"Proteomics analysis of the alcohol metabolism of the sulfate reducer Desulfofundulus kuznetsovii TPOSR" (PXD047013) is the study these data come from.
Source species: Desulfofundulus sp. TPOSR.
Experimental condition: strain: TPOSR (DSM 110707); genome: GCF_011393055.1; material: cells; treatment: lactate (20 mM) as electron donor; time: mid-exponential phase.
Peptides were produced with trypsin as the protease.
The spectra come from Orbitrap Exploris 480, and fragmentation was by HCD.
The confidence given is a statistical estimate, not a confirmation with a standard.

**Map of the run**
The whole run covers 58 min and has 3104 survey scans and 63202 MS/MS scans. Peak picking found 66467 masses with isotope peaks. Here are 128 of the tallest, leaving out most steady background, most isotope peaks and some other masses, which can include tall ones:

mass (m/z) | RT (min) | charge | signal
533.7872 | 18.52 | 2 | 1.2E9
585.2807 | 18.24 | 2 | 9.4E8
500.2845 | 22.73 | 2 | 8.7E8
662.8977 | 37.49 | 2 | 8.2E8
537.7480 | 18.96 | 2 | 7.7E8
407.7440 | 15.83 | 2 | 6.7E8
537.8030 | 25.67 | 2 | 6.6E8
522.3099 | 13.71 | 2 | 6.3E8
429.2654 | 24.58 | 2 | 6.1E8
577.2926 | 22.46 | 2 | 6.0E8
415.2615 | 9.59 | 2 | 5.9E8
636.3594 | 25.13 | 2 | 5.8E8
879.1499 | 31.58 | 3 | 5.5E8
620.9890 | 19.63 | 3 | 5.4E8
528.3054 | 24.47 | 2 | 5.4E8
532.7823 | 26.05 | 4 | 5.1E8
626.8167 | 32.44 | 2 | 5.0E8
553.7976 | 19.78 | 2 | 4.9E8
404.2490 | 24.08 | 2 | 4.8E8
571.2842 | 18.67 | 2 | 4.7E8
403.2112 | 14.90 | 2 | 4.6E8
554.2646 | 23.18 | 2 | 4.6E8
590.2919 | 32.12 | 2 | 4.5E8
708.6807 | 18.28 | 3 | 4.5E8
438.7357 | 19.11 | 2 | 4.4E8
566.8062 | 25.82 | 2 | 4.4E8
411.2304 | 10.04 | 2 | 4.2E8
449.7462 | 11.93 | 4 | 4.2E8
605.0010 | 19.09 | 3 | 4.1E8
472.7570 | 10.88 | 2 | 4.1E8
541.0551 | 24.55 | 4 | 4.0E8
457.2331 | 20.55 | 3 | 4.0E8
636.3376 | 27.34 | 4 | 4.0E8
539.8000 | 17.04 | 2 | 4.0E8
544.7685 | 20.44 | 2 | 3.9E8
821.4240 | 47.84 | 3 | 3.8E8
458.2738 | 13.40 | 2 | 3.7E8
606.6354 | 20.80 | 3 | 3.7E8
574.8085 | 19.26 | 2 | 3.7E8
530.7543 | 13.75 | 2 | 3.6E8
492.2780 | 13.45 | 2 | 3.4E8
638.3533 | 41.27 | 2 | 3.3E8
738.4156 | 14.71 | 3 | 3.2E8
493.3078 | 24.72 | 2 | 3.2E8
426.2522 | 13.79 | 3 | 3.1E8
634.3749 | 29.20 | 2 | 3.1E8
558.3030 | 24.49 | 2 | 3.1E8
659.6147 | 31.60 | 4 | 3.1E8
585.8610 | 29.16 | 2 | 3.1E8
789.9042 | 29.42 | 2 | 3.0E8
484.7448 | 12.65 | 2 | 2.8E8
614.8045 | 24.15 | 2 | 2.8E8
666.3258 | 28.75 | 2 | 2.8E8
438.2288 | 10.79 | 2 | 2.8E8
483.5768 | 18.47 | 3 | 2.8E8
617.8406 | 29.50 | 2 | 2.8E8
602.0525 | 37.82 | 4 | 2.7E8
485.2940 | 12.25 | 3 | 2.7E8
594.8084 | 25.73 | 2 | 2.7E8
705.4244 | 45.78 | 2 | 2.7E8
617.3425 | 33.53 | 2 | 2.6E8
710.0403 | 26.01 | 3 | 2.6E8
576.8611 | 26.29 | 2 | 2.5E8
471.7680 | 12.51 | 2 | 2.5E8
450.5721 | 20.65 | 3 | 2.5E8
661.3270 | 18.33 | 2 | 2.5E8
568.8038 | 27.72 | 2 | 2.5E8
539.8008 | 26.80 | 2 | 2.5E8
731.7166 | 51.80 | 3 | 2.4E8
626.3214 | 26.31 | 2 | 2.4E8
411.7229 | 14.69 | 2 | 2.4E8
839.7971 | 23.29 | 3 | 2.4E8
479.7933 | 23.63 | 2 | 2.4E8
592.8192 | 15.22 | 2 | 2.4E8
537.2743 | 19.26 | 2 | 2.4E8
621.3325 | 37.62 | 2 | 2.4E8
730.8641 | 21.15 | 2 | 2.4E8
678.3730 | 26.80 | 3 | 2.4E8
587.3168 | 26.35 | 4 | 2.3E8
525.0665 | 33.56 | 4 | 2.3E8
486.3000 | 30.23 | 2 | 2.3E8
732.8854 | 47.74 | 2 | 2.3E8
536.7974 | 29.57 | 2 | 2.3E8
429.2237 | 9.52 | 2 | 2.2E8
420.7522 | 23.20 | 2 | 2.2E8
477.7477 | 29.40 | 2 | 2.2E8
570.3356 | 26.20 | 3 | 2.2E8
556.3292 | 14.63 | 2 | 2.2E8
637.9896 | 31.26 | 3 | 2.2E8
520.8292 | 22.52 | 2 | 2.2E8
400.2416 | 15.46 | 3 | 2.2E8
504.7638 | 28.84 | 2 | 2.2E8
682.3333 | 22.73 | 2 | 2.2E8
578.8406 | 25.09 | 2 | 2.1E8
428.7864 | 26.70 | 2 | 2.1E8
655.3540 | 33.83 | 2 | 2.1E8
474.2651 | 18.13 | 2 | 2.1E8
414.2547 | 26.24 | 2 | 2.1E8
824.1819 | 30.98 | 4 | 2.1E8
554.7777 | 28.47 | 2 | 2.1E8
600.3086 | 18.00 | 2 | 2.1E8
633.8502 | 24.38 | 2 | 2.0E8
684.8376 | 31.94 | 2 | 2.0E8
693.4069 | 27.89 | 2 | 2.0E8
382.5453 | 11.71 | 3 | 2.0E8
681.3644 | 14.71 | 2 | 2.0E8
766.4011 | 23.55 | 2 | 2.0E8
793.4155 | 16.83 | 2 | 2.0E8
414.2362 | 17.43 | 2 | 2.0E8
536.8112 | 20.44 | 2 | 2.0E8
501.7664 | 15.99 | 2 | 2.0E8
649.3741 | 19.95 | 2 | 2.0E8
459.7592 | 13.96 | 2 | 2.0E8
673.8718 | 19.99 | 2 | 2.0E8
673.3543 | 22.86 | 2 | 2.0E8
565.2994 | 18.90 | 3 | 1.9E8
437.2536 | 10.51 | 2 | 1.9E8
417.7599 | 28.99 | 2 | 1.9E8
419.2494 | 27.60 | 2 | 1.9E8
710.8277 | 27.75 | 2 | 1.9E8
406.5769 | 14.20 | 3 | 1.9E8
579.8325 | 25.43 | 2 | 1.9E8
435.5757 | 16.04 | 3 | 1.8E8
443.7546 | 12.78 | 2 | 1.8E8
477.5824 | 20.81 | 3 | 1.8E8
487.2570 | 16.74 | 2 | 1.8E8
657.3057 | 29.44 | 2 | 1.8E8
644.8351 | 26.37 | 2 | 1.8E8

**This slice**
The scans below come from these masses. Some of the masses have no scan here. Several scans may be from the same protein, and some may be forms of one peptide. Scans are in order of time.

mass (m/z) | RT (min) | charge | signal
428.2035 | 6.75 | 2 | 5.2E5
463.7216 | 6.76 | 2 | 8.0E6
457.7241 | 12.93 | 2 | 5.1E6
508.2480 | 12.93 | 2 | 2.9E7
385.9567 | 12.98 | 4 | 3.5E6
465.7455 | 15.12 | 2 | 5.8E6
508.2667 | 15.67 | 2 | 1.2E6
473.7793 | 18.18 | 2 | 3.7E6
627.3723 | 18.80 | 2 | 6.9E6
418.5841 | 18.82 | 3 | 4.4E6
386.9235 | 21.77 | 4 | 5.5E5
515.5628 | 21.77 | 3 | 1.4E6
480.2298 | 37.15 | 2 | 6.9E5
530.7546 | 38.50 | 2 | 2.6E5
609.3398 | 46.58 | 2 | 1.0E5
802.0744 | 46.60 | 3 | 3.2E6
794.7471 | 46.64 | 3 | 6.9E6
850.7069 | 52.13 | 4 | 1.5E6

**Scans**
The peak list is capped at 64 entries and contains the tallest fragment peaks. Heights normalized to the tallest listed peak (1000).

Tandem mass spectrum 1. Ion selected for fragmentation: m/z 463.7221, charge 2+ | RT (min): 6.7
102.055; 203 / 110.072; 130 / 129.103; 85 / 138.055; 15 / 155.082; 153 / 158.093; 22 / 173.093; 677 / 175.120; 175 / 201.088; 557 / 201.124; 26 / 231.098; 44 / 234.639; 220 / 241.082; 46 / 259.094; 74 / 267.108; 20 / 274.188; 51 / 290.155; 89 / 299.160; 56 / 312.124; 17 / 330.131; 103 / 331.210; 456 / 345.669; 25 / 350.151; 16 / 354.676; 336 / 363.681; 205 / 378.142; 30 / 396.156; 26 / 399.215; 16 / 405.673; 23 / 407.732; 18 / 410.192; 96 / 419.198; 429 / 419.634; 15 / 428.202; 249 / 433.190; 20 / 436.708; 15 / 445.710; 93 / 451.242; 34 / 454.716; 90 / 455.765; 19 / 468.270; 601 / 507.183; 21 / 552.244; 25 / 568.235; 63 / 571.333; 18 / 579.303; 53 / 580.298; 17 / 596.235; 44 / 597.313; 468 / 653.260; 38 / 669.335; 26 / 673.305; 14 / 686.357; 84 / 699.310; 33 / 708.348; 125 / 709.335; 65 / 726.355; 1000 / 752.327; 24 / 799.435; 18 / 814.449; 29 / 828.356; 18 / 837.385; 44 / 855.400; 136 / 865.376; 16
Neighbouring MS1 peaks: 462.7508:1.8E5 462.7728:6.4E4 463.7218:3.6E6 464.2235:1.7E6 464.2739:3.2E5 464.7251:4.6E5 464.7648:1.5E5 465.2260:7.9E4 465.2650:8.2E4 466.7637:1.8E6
Proposed peptide: AEEEHGVR 0.99
Protein: NADPH-dependent glutamate synthase beta chain (SAMN02745219_00786, A0A1M6CWT1, Desulfofundulus thermosubterraneus)
Peak assignments: {"y(6)": 726.355, "a(2)": 173.093, "y(4)": 468.270, "b(2)": 201.088, "y(5)": 597.313, "y(3)": 331.210, "y(7)-H2O++": 419.198, "y(6)-H2O++": 354.676, "y(7)++": 428.202, "y(4)++": 234.639, "y(6)++": 363.681, "E immonium": 102.055, "y(1)": 175.120, "y(7)": 855.400, "H immonium": 110.072, "y(6)-H2O": 708.348, "b(3)": 330.131, "precursor-H2O++": 454.716, "y(5)-H2O++": 290.155, "EE internal": 259.094, "y(6)-NH3": 709.335, "a(5)": 568.235, "y(5)++": 299.160, "y(5)-H2O": 579.303, "y(2)": 274.188, "EE-H2O internal": 241.082, "y(7)-H2O": 837.385, "b(5)": 596.235, "EE-CO internal": 231.098, "b(6)": 653.260, "y(4)-NH3": 451.242, "EEH-H2O internal": 378.142, "EEH internal": 396.156, "b(7)": 752.327, "y(1)-NH3": 158.093, "EH internal": 267.108}

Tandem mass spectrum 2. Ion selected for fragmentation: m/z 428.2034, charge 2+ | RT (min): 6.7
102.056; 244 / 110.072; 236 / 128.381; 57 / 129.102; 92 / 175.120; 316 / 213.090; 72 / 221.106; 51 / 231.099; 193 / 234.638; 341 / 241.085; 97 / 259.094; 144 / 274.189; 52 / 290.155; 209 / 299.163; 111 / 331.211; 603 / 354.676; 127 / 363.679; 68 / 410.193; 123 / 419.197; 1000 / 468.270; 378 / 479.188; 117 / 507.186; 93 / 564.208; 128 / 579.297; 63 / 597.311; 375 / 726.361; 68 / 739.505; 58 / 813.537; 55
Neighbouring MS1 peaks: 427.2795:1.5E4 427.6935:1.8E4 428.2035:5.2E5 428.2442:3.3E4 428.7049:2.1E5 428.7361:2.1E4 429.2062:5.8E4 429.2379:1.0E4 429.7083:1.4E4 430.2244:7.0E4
Against scan 1, this peptide measures about 71.04 Da lighter. The two peak together, so the shorter may have broken off the longer in the ion source. Shared peaks include scan 1's y(2), y(3), y(4), y(4)++, y(5), y(5)++, y(6) and y(6)++. Moved by the same mass: that scan's b(3) to 259.094 (b(2) here).
Proposed peptide: EEEHGVR 0.99
Protein: NADPH-dependent glutamate synthase beta chain (SAMN02745219_00786, A0A1M6CWT1, Desulfofundulus thermosubterraneus)
Peak assignments: {"precursor-H2O++": 419.197, "y(3)": 331.211, "y(4)": 468.270, "y(5)": 597.311, "y(4)++": 234.638, "y(1)": 175.120, "a(1)": 102.056, "H immonium": 110.072, "y(5)-H2O++": 290.155, "a(2)": 231.099, "b(2)": 259.094, "b(5)-H2O": 564.208, "y(6)-H2O++": 354.676, "y(5)++": 299.163, "b(2)-H2O": 241.085, "b(4)-H2O": 507.186, "y(6)": 726.361, "y(6)++": 363.679, "y(5)-H2O": 579.297, "y(2)": 274.189}

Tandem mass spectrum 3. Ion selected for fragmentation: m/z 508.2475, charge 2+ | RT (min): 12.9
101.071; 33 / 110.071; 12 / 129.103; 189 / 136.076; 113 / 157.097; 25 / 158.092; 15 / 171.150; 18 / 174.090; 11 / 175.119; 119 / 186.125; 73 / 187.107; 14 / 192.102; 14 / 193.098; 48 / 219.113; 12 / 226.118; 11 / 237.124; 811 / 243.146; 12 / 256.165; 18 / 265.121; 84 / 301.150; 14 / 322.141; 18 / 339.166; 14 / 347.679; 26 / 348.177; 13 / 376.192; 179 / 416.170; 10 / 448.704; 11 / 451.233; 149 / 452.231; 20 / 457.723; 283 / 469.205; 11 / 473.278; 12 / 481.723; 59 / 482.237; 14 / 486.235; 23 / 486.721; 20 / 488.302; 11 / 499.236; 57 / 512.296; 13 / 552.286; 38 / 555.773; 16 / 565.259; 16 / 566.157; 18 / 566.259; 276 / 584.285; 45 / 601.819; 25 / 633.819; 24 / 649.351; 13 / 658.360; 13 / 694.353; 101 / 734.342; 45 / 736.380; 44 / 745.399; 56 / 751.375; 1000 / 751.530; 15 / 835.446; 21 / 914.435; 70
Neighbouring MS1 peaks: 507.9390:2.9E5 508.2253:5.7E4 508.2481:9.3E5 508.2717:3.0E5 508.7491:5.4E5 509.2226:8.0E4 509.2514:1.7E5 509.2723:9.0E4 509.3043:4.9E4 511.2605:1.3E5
Proposed peptide: TYGKDFER 0.99
Protein: NADPH-dependent glutamate synthase beta chain (SAMN02745219_00786, A0A1M6CWT1, Desulfofundulus thermosubterraneus)
Peak assignments: {"y(6)": 751.375, "a(2)": 237.124, "y(7)++": 457.723, "y(4)": 566.259, "y(6)++": 376.192, "y(3)": 451.233, "y(1)": 175.119, "Y immonium": 136.076, "y(5)": 694.353, "b(2)": 265.121, "GK internal": 186.125, "y(7)": 914.435, "y(6)-NH3": 734.342, "y(5)++": 347.679, "b(3)": 322.141, "b(5)": 565.259, "y(1)-NH3": 158.092, "GKD internal": 301.150, "y(5)-NH3++": 339.166}

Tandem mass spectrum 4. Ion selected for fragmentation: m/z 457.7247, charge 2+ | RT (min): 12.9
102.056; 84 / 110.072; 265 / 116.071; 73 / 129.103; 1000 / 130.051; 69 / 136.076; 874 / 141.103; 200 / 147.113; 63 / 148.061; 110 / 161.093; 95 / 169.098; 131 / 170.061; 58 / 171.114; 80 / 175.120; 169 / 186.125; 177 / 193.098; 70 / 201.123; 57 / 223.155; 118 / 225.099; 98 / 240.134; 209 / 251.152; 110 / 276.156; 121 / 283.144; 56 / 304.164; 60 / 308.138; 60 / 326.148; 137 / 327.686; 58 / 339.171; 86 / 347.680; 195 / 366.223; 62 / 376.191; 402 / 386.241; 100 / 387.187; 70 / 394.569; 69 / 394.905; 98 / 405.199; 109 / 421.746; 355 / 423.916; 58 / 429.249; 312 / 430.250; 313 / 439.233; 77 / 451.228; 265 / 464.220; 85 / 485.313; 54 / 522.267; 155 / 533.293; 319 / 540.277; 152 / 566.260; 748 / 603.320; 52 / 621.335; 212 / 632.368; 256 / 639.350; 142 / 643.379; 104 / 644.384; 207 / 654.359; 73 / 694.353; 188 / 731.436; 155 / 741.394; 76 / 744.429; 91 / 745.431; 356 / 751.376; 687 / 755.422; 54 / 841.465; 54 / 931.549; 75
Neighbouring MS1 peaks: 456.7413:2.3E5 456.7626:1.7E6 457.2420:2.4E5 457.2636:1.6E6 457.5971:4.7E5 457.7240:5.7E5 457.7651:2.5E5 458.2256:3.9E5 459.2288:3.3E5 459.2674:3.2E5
Against scan 3, the neutral mass is about 101.05 Da lighter. The two peak together, so the shorter may have broken off the longer in the ion source. Shared peaks include scan 3's y(1), y(3), y(4), y(5), y(5)++, y(6) and y(6)++. Shifted by that mass: scan 3's b(5) to 464.220 (b(4) here).
Proposed peptide: YGKDFER 0.99
Protein: NADPH-dependent glutamate synthase beta chain (SAMN02745219_00786, A0A1M6CWT1, Desulfofundulus thermosubterraneus)
Peak assignments: {"Y immonium": 136.076, "y(4)": 566.260, "y(6)": 751.376, "y(6)++": 376.191, "y(3)": 451.228, "y(5)++": 347.680, "y(5)": 694.353, "y(1)": 175.120, "y(5)-NH3++": 339.171, "b(4)": 464.220, "E immonium": 102.056, "a(2)": 193.098, "y(2)": 304.164}

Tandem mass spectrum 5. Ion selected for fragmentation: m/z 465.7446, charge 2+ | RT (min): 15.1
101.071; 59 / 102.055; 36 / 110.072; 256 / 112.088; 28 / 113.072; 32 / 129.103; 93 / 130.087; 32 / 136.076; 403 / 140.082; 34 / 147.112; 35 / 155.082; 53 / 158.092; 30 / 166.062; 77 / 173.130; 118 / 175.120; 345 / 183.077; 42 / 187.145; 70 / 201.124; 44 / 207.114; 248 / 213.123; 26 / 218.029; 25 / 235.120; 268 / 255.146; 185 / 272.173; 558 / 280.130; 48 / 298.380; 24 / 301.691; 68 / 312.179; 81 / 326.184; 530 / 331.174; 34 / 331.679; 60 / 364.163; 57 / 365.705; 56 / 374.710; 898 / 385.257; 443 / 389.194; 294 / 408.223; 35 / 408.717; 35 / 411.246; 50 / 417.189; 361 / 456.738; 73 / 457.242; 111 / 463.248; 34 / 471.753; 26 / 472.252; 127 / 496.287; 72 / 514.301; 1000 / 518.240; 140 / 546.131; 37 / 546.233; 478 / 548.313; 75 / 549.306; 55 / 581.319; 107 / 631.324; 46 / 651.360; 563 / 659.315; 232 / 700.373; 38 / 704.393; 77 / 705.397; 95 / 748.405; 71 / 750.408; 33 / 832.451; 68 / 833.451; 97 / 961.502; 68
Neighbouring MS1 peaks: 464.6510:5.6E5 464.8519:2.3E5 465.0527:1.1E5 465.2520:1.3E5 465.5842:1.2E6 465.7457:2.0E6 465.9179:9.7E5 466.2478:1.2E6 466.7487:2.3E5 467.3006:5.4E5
Proposed peptide: [Gln->pyro-Glu]-QAPHEIPR 0.99
Protein: NADPH-dependent glutamate synthase beta chain (SAMN02745219_00786, A0A1M6CWT1, Desulfofundulus thermosubterraneus)
Peak assignments: {"y(4)": 514.301, "y(6)++": 374.710, "y(5)": 651.360, "y(2)": 272.173, "y(5)++": 326.184, "b(5)": 546.233, "y(3)": 385.257, "b(4)": 417.189, "y(1)": 175.120, "a(4)": 389.194, "PH internal": 235.120, "H immonium": 110.072, "b(6)": 659.315, "y(2)-NH3": 255.146, "a(5)": 518.240, "precursor-H2O++": 456.738, "y(4)-H2O": 496.287, "Q immonium": 101.071, "PHE internal": 364.163, "y(6)-H2O++": 365.705, "a(2)": 155.082, "b(3)": 280.130, "a(6)": 631.324, "b(2)": 183.077, "E immonium": 102.055, "y(1)-NH3": 158.092, "R-NH3 immonium": 112.088}

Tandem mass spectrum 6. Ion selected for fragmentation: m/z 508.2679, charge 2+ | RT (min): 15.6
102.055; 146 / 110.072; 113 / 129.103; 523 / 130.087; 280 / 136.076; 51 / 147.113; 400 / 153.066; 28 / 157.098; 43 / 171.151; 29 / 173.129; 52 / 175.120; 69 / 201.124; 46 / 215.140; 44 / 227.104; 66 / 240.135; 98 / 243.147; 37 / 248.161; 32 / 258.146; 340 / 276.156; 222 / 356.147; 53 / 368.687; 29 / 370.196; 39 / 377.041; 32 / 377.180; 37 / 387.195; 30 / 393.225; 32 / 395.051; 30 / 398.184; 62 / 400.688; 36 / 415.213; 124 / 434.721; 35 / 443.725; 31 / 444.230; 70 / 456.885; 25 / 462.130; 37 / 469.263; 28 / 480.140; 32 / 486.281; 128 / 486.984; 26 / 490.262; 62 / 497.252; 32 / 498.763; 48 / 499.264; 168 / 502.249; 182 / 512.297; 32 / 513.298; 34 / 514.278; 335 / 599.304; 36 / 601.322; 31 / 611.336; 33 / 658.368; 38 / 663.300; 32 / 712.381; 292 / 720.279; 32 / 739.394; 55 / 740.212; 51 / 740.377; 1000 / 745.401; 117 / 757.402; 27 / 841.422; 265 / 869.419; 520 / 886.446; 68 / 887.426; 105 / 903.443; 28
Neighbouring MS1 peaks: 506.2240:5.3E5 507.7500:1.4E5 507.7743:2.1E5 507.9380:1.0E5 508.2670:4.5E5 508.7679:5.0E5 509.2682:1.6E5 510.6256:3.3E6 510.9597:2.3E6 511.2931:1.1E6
Proposed peptide: [Gln->pyro-Glu]-QFRVPEEK 0.99
Protein: NADPH-dependent glutamate synthase beta chain (SAMN02745219_00786, A0A1M6CWT1, Desulfofundulus thermosubterraneus)
Peak assignments: {"b(6)": 740.377, "y(1)-H2O": 129.103, "b(7)": 869.419, "y(1)": 147.113, "y(2)-H2O": 258.146, "b(4)": 514.278, "a(6)": 712.381, "y(1)-NH3": 130.087, "a(7)": 841.422, "y(2)": 276.156, "y(4)": 502.249, "precursor-H2O++": 499.264, "E immonium": 102.055, "a(4)": 486.281, "b(3)": 415.213, "PE internal": 227.104, "b(3)-NH3": 398.184, "PEE internal": 356.147, "b(5)": 611.336, "b(4)-NH3": 497.252, "y(5)": 601.322}

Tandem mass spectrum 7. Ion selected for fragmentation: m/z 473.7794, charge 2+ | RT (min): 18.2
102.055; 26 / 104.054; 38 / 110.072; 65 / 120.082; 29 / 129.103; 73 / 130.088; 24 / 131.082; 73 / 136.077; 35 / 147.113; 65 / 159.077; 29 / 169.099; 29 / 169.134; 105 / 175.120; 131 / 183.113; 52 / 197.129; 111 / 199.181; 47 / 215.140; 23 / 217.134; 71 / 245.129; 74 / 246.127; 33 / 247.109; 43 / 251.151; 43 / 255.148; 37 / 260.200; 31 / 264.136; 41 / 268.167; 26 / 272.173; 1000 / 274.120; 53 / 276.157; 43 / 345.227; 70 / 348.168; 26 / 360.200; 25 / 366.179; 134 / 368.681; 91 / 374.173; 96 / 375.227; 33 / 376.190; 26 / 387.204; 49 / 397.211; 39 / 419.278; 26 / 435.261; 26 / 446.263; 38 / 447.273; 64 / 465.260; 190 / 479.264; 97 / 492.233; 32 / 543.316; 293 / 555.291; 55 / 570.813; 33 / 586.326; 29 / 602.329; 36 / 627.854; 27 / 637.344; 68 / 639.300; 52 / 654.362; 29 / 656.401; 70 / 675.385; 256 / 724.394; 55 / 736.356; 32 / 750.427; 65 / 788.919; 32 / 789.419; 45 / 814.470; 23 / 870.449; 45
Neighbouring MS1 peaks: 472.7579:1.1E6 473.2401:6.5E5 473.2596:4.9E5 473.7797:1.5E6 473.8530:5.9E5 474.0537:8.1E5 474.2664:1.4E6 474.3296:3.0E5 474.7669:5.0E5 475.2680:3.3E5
Proposed peptide: PVIHLDPR 0.99
Protein: NADPH-dependent glutamate synthase beta chain (SAMN02745219_00786, A0A1M6CWT1, Desulfofundulus thermosubterraneus)
Peak assignments: {"y(2)": 272.173, "b(6)": 675.385, "HLD internal": 366.179, "y(1)": 175.120, "b(2)": 197.129, "a(2)": 169.134, "IHLD internal": 479.264, "y(5)": 637.344, "H immonium": 110.072, "y(6)": 750.427, "b(4)": 447.273, "y(3)": 387.204, "IH internal": 251.151, "y(2)-NH3": 255.148, "a(4)": 419.278}

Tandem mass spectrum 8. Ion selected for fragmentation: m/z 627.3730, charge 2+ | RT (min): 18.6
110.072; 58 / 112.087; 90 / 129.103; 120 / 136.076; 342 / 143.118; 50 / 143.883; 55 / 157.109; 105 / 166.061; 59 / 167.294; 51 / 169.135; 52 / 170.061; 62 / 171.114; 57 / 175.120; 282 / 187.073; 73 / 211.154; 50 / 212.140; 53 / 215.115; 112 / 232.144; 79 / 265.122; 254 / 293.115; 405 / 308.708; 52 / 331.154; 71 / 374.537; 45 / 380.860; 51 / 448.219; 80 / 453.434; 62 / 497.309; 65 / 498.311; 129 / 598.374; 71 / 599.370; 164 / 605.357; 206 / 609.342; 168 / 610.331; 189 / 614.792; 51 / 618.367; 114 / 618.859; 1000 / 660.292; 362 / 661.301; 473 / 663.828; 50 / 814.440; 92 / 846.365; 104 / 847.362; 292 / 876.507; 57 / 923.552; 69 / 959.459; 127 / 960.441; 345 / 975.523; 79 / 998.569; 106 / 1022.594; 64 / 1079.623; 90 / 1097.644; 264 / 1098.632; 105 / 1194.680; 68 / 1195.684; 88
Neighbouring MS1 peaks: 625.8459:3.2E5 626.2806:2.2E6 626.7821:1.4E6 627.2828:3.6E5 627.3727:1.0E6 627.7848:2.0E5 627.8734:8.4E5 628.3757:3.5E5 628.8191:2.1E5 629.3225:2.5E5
Proposed peptide: RVALGEPVTVGR 0.90
Protein: NADPH-dependent glutamate synthase beta chain (SAMN02745219_00786, A0A1M6CWT1, Desulfofundulus thermosubterraneus)
Peak assignments: {"precursor-NH3++": 618.859, "y(1)": 175.120, "y(11)": 1097.644, "b(6)-NH3": 609.342, "precursor-H2O++": 618.367, "y(2)-NH3": 215.115, "y(10)": 998.569, "y(1)-H2O": 157.109, "y(8)": 814.440, "R-NH3 immonium": 112.087, "b(11)": 1079.623, "y(2)": 232.144, "b(9)": 923.552, "b(10)": 1022.594}

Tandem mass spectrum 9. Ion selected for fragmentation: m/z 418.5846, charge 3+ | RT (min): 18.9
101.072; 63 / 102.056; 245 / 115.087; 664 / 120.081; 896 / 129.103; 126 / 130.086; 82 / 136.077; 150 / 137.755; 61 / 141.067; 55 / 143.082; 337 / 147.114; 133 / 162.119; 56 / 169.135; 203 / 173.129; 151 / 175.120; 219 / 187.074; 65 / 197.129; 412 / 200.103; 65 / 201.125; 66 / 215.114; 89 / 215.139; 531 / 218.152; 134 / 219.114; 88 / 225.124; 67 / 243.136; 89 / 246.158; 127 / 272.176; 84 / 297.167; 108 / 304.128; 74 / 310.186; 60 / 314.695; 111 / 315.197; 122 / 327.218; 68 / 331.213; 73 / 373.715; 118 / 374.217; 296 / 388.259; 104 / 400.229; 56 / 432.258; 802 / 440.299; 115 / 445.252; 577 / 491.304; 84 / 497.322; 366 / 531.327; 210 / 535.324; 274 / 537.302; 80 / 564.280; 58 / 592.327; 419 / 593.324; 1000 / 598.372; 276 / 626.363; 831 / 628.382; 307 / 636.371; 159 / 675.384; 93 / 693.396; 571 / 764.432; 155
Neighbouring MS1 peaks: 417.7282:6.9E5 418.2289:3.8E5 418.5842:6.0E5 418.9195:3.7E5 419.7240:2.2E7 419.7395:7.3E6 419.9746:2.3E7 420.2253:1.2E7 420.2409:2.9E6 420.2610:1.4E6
Proposed peptide: RVALGEPVTVGR 0.99
Protein: NADPH-dependent glutamate synthase beta chain (SAMN02745219_00786, A0A1M6CWT1, Desulfofundulus thermosubterraneus)
Peak assignments: {"b(2)-NH3++": 120.081, "b(6)": 626.363, "y(4)": 432.258, "b(5)": 497.322, "y(6)": 628.382, "a(6)": 598.372, "E immonium": 102.056, "y(1)": 175.120, "y(5)": 531.327, "b(4)": 440.299, "y(6)++": 314.695, "y(2)-NH3": 215.114, "y(3)": 331.213, "b(3)": 327.218, "b(3)-NH3": 310.186}

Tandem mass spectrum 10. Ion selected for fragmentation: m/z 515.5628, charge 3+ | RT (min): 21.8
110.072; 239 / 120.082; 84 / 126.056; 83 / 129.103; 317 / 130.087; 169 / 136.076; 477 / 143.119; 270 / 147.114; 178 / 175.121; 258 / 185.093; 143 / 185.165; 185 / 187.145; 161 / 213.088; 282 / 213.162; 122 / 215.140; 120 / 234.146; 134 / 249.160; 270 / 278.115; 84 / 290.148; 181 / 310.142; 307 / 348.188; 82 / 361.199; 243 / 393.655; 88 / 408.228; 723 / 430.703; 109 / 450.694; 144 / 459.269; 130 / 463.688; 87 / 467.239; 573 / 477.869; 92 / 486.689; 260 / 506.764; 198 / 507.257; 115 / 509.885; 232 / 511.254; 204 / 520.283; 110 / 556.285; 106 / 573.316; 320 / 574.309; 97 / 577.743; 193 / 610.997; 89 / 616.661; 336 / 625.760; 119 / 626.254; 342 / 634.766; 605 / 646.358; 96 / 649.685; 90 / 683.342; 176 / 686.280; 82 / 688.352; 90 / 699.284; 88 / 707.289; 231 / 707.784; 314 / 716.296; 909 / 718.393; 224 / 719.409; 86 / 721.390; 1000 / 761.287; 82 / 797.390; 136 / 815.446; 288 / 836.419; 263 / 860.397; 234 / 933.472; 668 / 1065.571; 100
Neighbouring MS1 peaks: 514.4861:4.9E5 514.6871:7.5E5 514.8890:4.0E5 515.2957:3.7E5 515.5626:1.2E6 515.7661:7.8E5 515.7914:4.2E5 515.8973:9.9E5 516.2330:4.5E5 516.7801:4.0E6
Proposed peptide: IYNVEEADNGNLR and a calcium ion in place of two protons (+37.947 Da), position not fixed by the fragments 0.90
Protein: NADPH-dependent glutamate synthase beta chain (SAMN02745219_00786, A0A1M6CWT1, Desulfofundulus thermosubterraneus)
Peak assignments: {"y(12)++": 716.296, "y(11)++": 634.766, "Y immonium": 136.076, "y(11)-NH3++": 626.254, "y(5)": 573.316, "y(12)-NH3++": 707.784, "a(2)": 249.160, "y(1)": 175.121, "precursor-NH3+++": 509.885, "y(12)-H2O++": 707.289, "y(10)++": 577.743, "y(4)": 459.269, "y(11)-H2O++": 625.760, "y(5)-NH3": 556.285, "y(12)+++": 477.869, "y(6)": 688.352, "y(8)++": 463.688}

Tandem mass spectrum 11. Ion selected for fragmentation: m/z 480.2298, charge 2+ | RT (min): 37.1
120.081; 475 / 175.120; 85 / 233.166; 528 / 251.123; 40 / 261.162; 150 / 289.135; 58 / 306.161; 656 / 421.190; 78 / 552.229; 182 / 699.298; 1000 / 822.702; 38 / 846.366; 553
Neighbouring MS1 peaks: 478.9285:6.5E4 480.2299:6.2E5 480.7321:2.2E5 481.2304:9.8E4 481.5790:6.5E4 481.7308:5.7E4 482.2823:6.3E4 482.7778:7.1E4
Proposed peptide: IFFMDMR 0.99
Protein: NADPH-dependent glutamate synthase beta chain (SAMN02745219_00786, A0A1M6CWT1, Desulfofundulus thermosubterraneus)
Peak assignments: {"y(5)": 699.298, "y(2)": 306.161, "y(6)": 846.366, "a(2)": 233.166, "F immonium": 120.081, "y(4)": 552.229, "b(2)": 261.162, "y(1)": 175.120, "y(3)": 421.190, "y(2)-NH3": 289.135}

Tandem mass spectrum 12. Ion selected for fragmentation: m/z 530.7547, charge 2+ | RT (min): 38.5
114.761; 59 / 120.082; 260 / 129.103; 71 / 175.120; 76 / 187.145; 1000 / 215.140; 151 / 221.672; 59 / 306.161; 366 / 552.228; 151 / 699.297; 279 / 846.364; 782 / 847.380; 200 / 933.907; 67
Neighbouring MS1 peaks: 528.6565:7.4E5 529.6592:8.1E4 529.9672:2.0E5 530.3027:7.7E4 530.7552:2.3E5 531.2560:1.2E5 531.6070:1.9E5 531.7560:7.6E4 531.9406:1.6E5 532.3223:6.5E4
Against scan 11, this peptide measures about 101.05 Da heavier. Recurring here: scan 11's y(1), y(2), y(4), y(5) and y(6).
Proposed peptide: TIFFMDMR 0.99
Protein: NADPH-dependent glutamate synthase beta chain (SAMN02745219_00786, A0A1M6CWT1, Desulfofundulus thermosubterraneus)
Peak assignments: {"a(2)": 187.145, "y(6)": 846.364, "y(2)": 306.161, "y(5)": 699.297, "F immonium": 120.082, "b(2)": 215.140, "y(4)": 552.228, "y(1)": 175.120}

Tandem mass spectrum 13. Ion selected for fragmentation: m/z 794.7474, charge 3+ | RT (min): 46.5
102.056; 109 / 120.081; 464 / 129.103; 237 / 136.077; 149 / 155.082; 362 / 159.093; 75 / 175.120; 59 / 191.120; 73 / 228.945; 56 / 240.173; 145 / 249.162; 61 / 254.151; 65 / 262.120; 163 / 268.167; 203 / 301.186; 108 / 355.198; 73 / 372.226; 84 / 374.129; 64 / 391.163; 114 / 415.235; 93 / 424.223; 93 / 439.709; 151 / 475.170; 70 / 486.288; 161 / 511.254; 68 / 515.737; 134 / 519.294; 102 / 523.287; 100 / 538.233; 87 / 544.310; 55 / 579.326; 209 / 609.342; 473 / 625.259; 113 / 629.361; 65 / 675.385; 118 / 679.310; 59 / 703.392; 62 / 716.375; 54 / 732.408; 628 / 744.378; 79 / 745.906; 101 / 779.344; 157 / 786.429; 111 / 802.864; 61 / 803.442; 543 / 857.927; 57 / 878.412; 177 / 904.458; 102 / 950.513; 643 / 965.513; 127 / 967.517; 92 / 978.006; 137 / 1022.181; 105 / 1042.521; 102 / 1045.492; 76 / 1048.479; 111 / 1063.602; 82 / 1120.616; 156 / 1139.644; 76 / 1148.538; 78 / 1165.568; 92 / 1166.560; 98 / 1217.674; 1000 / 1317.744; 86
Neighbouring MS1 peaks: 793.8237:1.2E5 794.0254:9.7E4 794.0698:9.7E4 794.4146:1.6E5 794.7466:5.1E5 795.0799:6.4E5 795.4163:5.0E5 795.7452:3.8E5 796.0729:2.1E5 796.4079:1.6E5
Proposed peptide: FNEFSPGVTSVPGIFAGGVFAGPK 0.99
Protein: NADPH-dependent glutamate synthase beta chain (SAMN02745219_00786, A0A1M6CWT1, Desulfofundulus thermosubterraneus)
Peak assignments: {"y(13)": 1217.674, "y(10)": 950.513, "y(8)": 732.408, "y(9)": 803.442, "y(13)++": 609.342, "F immonium": 120.081, "PG internal": 155.082, "y(1)-H2O": 129.103, "PGI internal": 268.167, "b(8)": 878.412, "b(2)": 262.120, "b(7)": 779.344, "y(12)": 1120.616, "y(7)": 675.385, "b(3)": 391.163, "b(5)": 625.259, "y(9)-NH3": 786.429, "b(10)-H2O": 1048.479, "E immonium": 102.056, "y(3)": 301.186, "y(5)": 519.294, "PGIF internal": 415.235, "b(11)": 1165.568, "b(4)": 538.233, "y(4)": 372.226, "y(11)": 1063.602, "b(11)-NH3": 1148.538, "y(4)-NH3": 355.198, "PGV internal": 254.151}

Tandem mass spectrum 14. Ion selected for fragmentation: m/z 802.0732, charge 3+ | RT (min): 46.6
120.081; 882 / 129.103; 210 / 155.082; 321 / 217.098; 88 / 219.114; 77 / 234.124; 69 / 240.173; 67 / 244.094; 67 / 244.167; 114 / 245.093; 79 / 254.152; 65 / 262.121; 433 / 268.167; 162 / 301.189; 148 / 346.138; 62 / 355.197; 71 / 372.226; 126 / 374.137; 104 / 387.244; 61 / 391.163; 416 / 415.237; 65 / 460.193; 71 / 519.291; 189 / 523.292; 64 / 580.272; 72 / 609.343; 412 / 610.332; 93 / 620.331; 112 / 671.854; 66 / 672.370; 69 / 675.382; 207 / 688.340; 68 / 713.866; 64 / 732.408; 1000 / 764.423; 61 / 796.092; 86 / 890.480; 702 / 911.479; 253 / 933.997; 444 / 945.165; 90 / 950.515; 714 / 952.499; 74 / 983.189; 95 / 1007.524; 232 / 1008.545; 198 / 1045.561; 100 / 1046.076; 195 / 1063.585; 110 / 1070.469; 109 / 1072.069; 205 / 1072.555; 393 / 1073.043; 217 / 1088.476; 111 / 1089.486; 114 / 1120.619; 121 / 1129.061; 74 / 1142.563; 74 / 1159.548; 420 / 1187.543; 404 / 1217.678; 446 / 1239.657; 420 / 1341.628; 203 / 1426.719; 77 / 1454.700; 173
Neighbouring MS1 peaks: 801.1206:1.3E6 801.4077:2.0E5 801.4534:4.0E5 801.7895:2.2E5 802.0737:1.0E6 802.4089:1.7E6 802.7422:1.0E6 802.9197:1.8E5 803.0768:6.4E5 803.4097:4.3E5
Proposed peptide: no peptide assigned

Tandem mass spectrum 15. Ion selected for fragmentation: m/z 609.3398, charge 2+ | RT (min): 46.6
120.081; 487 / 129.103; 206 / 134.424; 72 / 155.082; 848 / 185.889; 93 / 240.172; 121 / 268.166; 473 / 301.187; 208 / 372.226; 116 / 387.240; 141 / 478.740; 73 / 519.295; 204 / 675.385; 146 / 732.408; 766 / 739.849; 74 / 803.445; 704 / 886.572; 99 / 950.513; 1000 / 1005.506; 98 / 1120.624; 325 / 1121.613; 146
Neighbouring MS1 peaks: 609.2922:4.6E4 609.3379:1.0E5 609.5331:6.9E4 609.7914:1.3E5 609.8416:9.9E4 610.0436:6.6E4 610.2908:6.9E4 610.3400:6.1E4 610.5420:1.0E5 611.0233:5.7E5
Compared with scan 13, this peptide measures about 1164.56 Da lighter. Recurring here: scan 13's y(3), y(4), y(5), y(7), y(8), y(9), y(10) and y(12).
Proposed peptide: PGIFAGGVFAGPK 0.99
Protein: NADPH-dependent glutamate synthase beta chain (SAMN02745219_00786, A0A1M6CWT1, Desulfofundulus thermosubterraneus)
Peak assignments: {"y(10)": 950.513, "b(2)": 155.082, "y(8)": 732.408, "y(9)": 803.445, "F immonium": 120.081, "b(3)": 268.166, "y(12)": 1120.624, "y(3)": 301.187, "y(1)-H2O": 129.103, "y(5)": 519.295, "y(7)": 675.385, "a(3)": 240.172, "y(4)": 372.226}

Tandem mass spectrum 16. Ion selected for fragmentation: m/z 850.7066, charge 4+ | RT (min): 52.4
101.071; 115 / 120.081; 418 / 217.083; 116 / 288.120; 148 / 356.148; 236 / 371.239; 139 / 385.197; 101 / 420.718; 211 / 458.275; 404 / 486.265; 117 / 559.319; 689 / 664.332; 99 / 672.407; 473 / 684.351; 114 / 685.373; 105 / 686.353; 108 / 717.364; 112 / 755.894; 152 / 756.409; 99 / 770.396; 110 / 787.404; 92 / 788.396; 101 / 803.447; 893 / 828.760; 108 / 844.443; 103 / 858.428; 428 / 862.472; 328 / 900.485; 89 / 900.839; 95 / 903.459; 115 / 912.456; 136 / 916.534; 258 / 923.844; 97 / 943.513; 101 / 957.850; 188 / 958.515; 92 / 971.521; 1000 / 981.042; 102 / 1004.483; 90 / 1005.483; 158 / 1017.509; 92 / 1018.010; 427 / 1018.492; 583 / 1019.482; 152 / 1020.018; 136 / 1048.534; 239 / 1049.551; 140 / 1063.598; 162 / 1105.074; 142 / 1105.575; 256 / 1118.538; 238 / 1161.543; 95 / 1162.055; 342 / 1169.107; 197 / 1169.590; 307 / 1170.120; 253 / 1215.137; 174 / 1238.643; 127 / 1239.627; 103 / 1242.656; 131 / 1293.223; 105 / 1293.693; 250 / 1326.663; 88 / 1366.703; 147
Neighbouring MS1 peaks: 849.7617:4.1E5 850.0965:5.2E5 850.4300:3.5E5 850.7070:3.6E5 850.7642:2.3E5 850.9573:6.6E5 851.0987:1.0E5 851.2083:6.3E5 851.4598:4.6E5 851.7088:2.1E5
Proposed peptide: RSEAEITALPEEIAAAKEEGIQFIMLTSPVR 0.99
Protein: NADPH-dependent glutamate synthase beta chain (SAMN02745219_00786, A0A1M6CWT1, Desulfofundulus thermosubterraneus)
Peak assignments: {"b(9)": 971.521, "y(7)": 803.447, "y(5)": 559.319, "y(6)": 672.407, "b(8)": 858.428, "F immonium": 120.081, "y(4)": 458.275, "y(8)": 916.534, "b(21)++ isotope": 1105.575, "b(20)++": 1048.534, "PEE internal": 356.148, "b(8)-H2O++": 420.718, "b(22)++": 1169.107, "y(22)++": 1215.137, "y(9)": 1063.598, "b(14)++": 755.894, "SEA internal": 288.120, "b(21)++": 1105.074, "y(3)": 371.239, "b(19)++": 1020.018, "b(23)++": 1242.656, "b(9)++": 486.265, "SE internal": 217.083, "Q immonium": 101.071, "b(6)": 686.353, "b(23)+++": 828.760, "y(18)++": 981.042, "b(7)-H2O++": 385.197, "b(7)": 787.404, "b(12)": 1326.663}

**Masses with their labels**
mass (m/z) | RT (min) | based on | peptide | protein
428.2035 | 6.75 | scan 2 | EEEHGVR | NADPH-dependent glutamate synthase beta chain (A0A1M6CWT1)
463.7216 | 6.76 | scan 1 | AEEEHGVR | NADPH-dependent glutamate synthase beta chain (A0A1M6CWT1)
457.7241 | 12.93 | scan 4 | YGKDFER | NADPH-dependent glutamate synthase beta chain (A0A1M6CWT1)
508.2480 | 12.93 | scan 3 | TYGKDFER | NADPH-dependent glutamate synthase beta chain (A0A1M6CWT1)
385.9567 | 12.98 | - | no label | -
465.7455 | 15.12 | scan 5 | [Gln->pyro-Glu]-QAPHEIPR | NADPH-dependent glutamate synthase beta chain (A0A1M6CWT1)
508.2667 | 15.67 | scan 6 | [Gln->pyro-Glu]-QFRVPEEK | NADPH-dependent glutamate synthase beta chain (A0A1M6CWT1)
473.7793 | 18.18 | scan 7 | PVIHLDPR | NADPH-dependent glutamate synthase beta chain (A0A1M6CWT1)
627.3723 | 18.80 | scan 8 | RVALGEPVTVGR | NADPH-dependent glutamate synthase beta chain (A0A1M6CWT1)
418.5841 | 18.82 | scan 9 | RVALGEPVTVGR | NADPH-dependent glutamate synthase beta chain (A0A1M6CWT1)
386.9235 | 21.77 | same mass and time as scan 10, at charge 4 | IYNVEEADNGNLR and a calcium ion in place of two protons (+37.947 Da), position not fixed by the fragments | NADPH-dependent glutamate synthase beta chain (A0A1M6CWT1)
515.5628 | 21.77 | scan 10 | IYNVEEADNGNLR and a calcium ion in place of two protons (+37.947 Da), position not fixed by the fragments | NADPH-dependent glutamate synthase beta chain (A0A1M6CWT1)
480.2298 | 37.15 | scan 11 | IFFMDMR | NADPH-dependent glutamate synthase beta chain (A0A1M6CWT1)
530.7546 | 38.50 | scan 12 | TIFFMDMR | NADPH-dependent glutamate synthase beta chain (A0A1M6CWT1)
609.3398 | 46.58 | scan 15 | PGIFAGGVFAGPK | NADPH-dependent glutamate synthase beta chain (A0A1M6CWT1)
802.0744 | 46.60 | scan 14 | no label | -
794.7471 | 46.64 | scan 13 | FNEFSPGVTSVPGIFAGGVFAGPK | NADPH-dependent glutamate synthase beta chain (A0A1M6CWT1)
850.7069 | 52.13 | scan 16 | RSEAEITALPEEIAAAKEEGIQFIMLTSPVR | NADPH-dependent glutamate synthase beta chain (A0A1M6CWT1)

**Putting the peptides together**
- Scans 1, 2, 3, 4, 5, 6, 7, 8, 9, 10, 11, 12, 13, 15 and 16: 14 peptides of NADPH-dependent glutamate synthase beta chain (SAMN02745219_00786, A0A1M6CWT1, Desulfofundulus thermosubterraneus). These scans cover residues 371-382, 414-444, 566-573, 579-586, 591-598, 761-776, 781-788, 794-806 and 855-878 of its 1176 residues.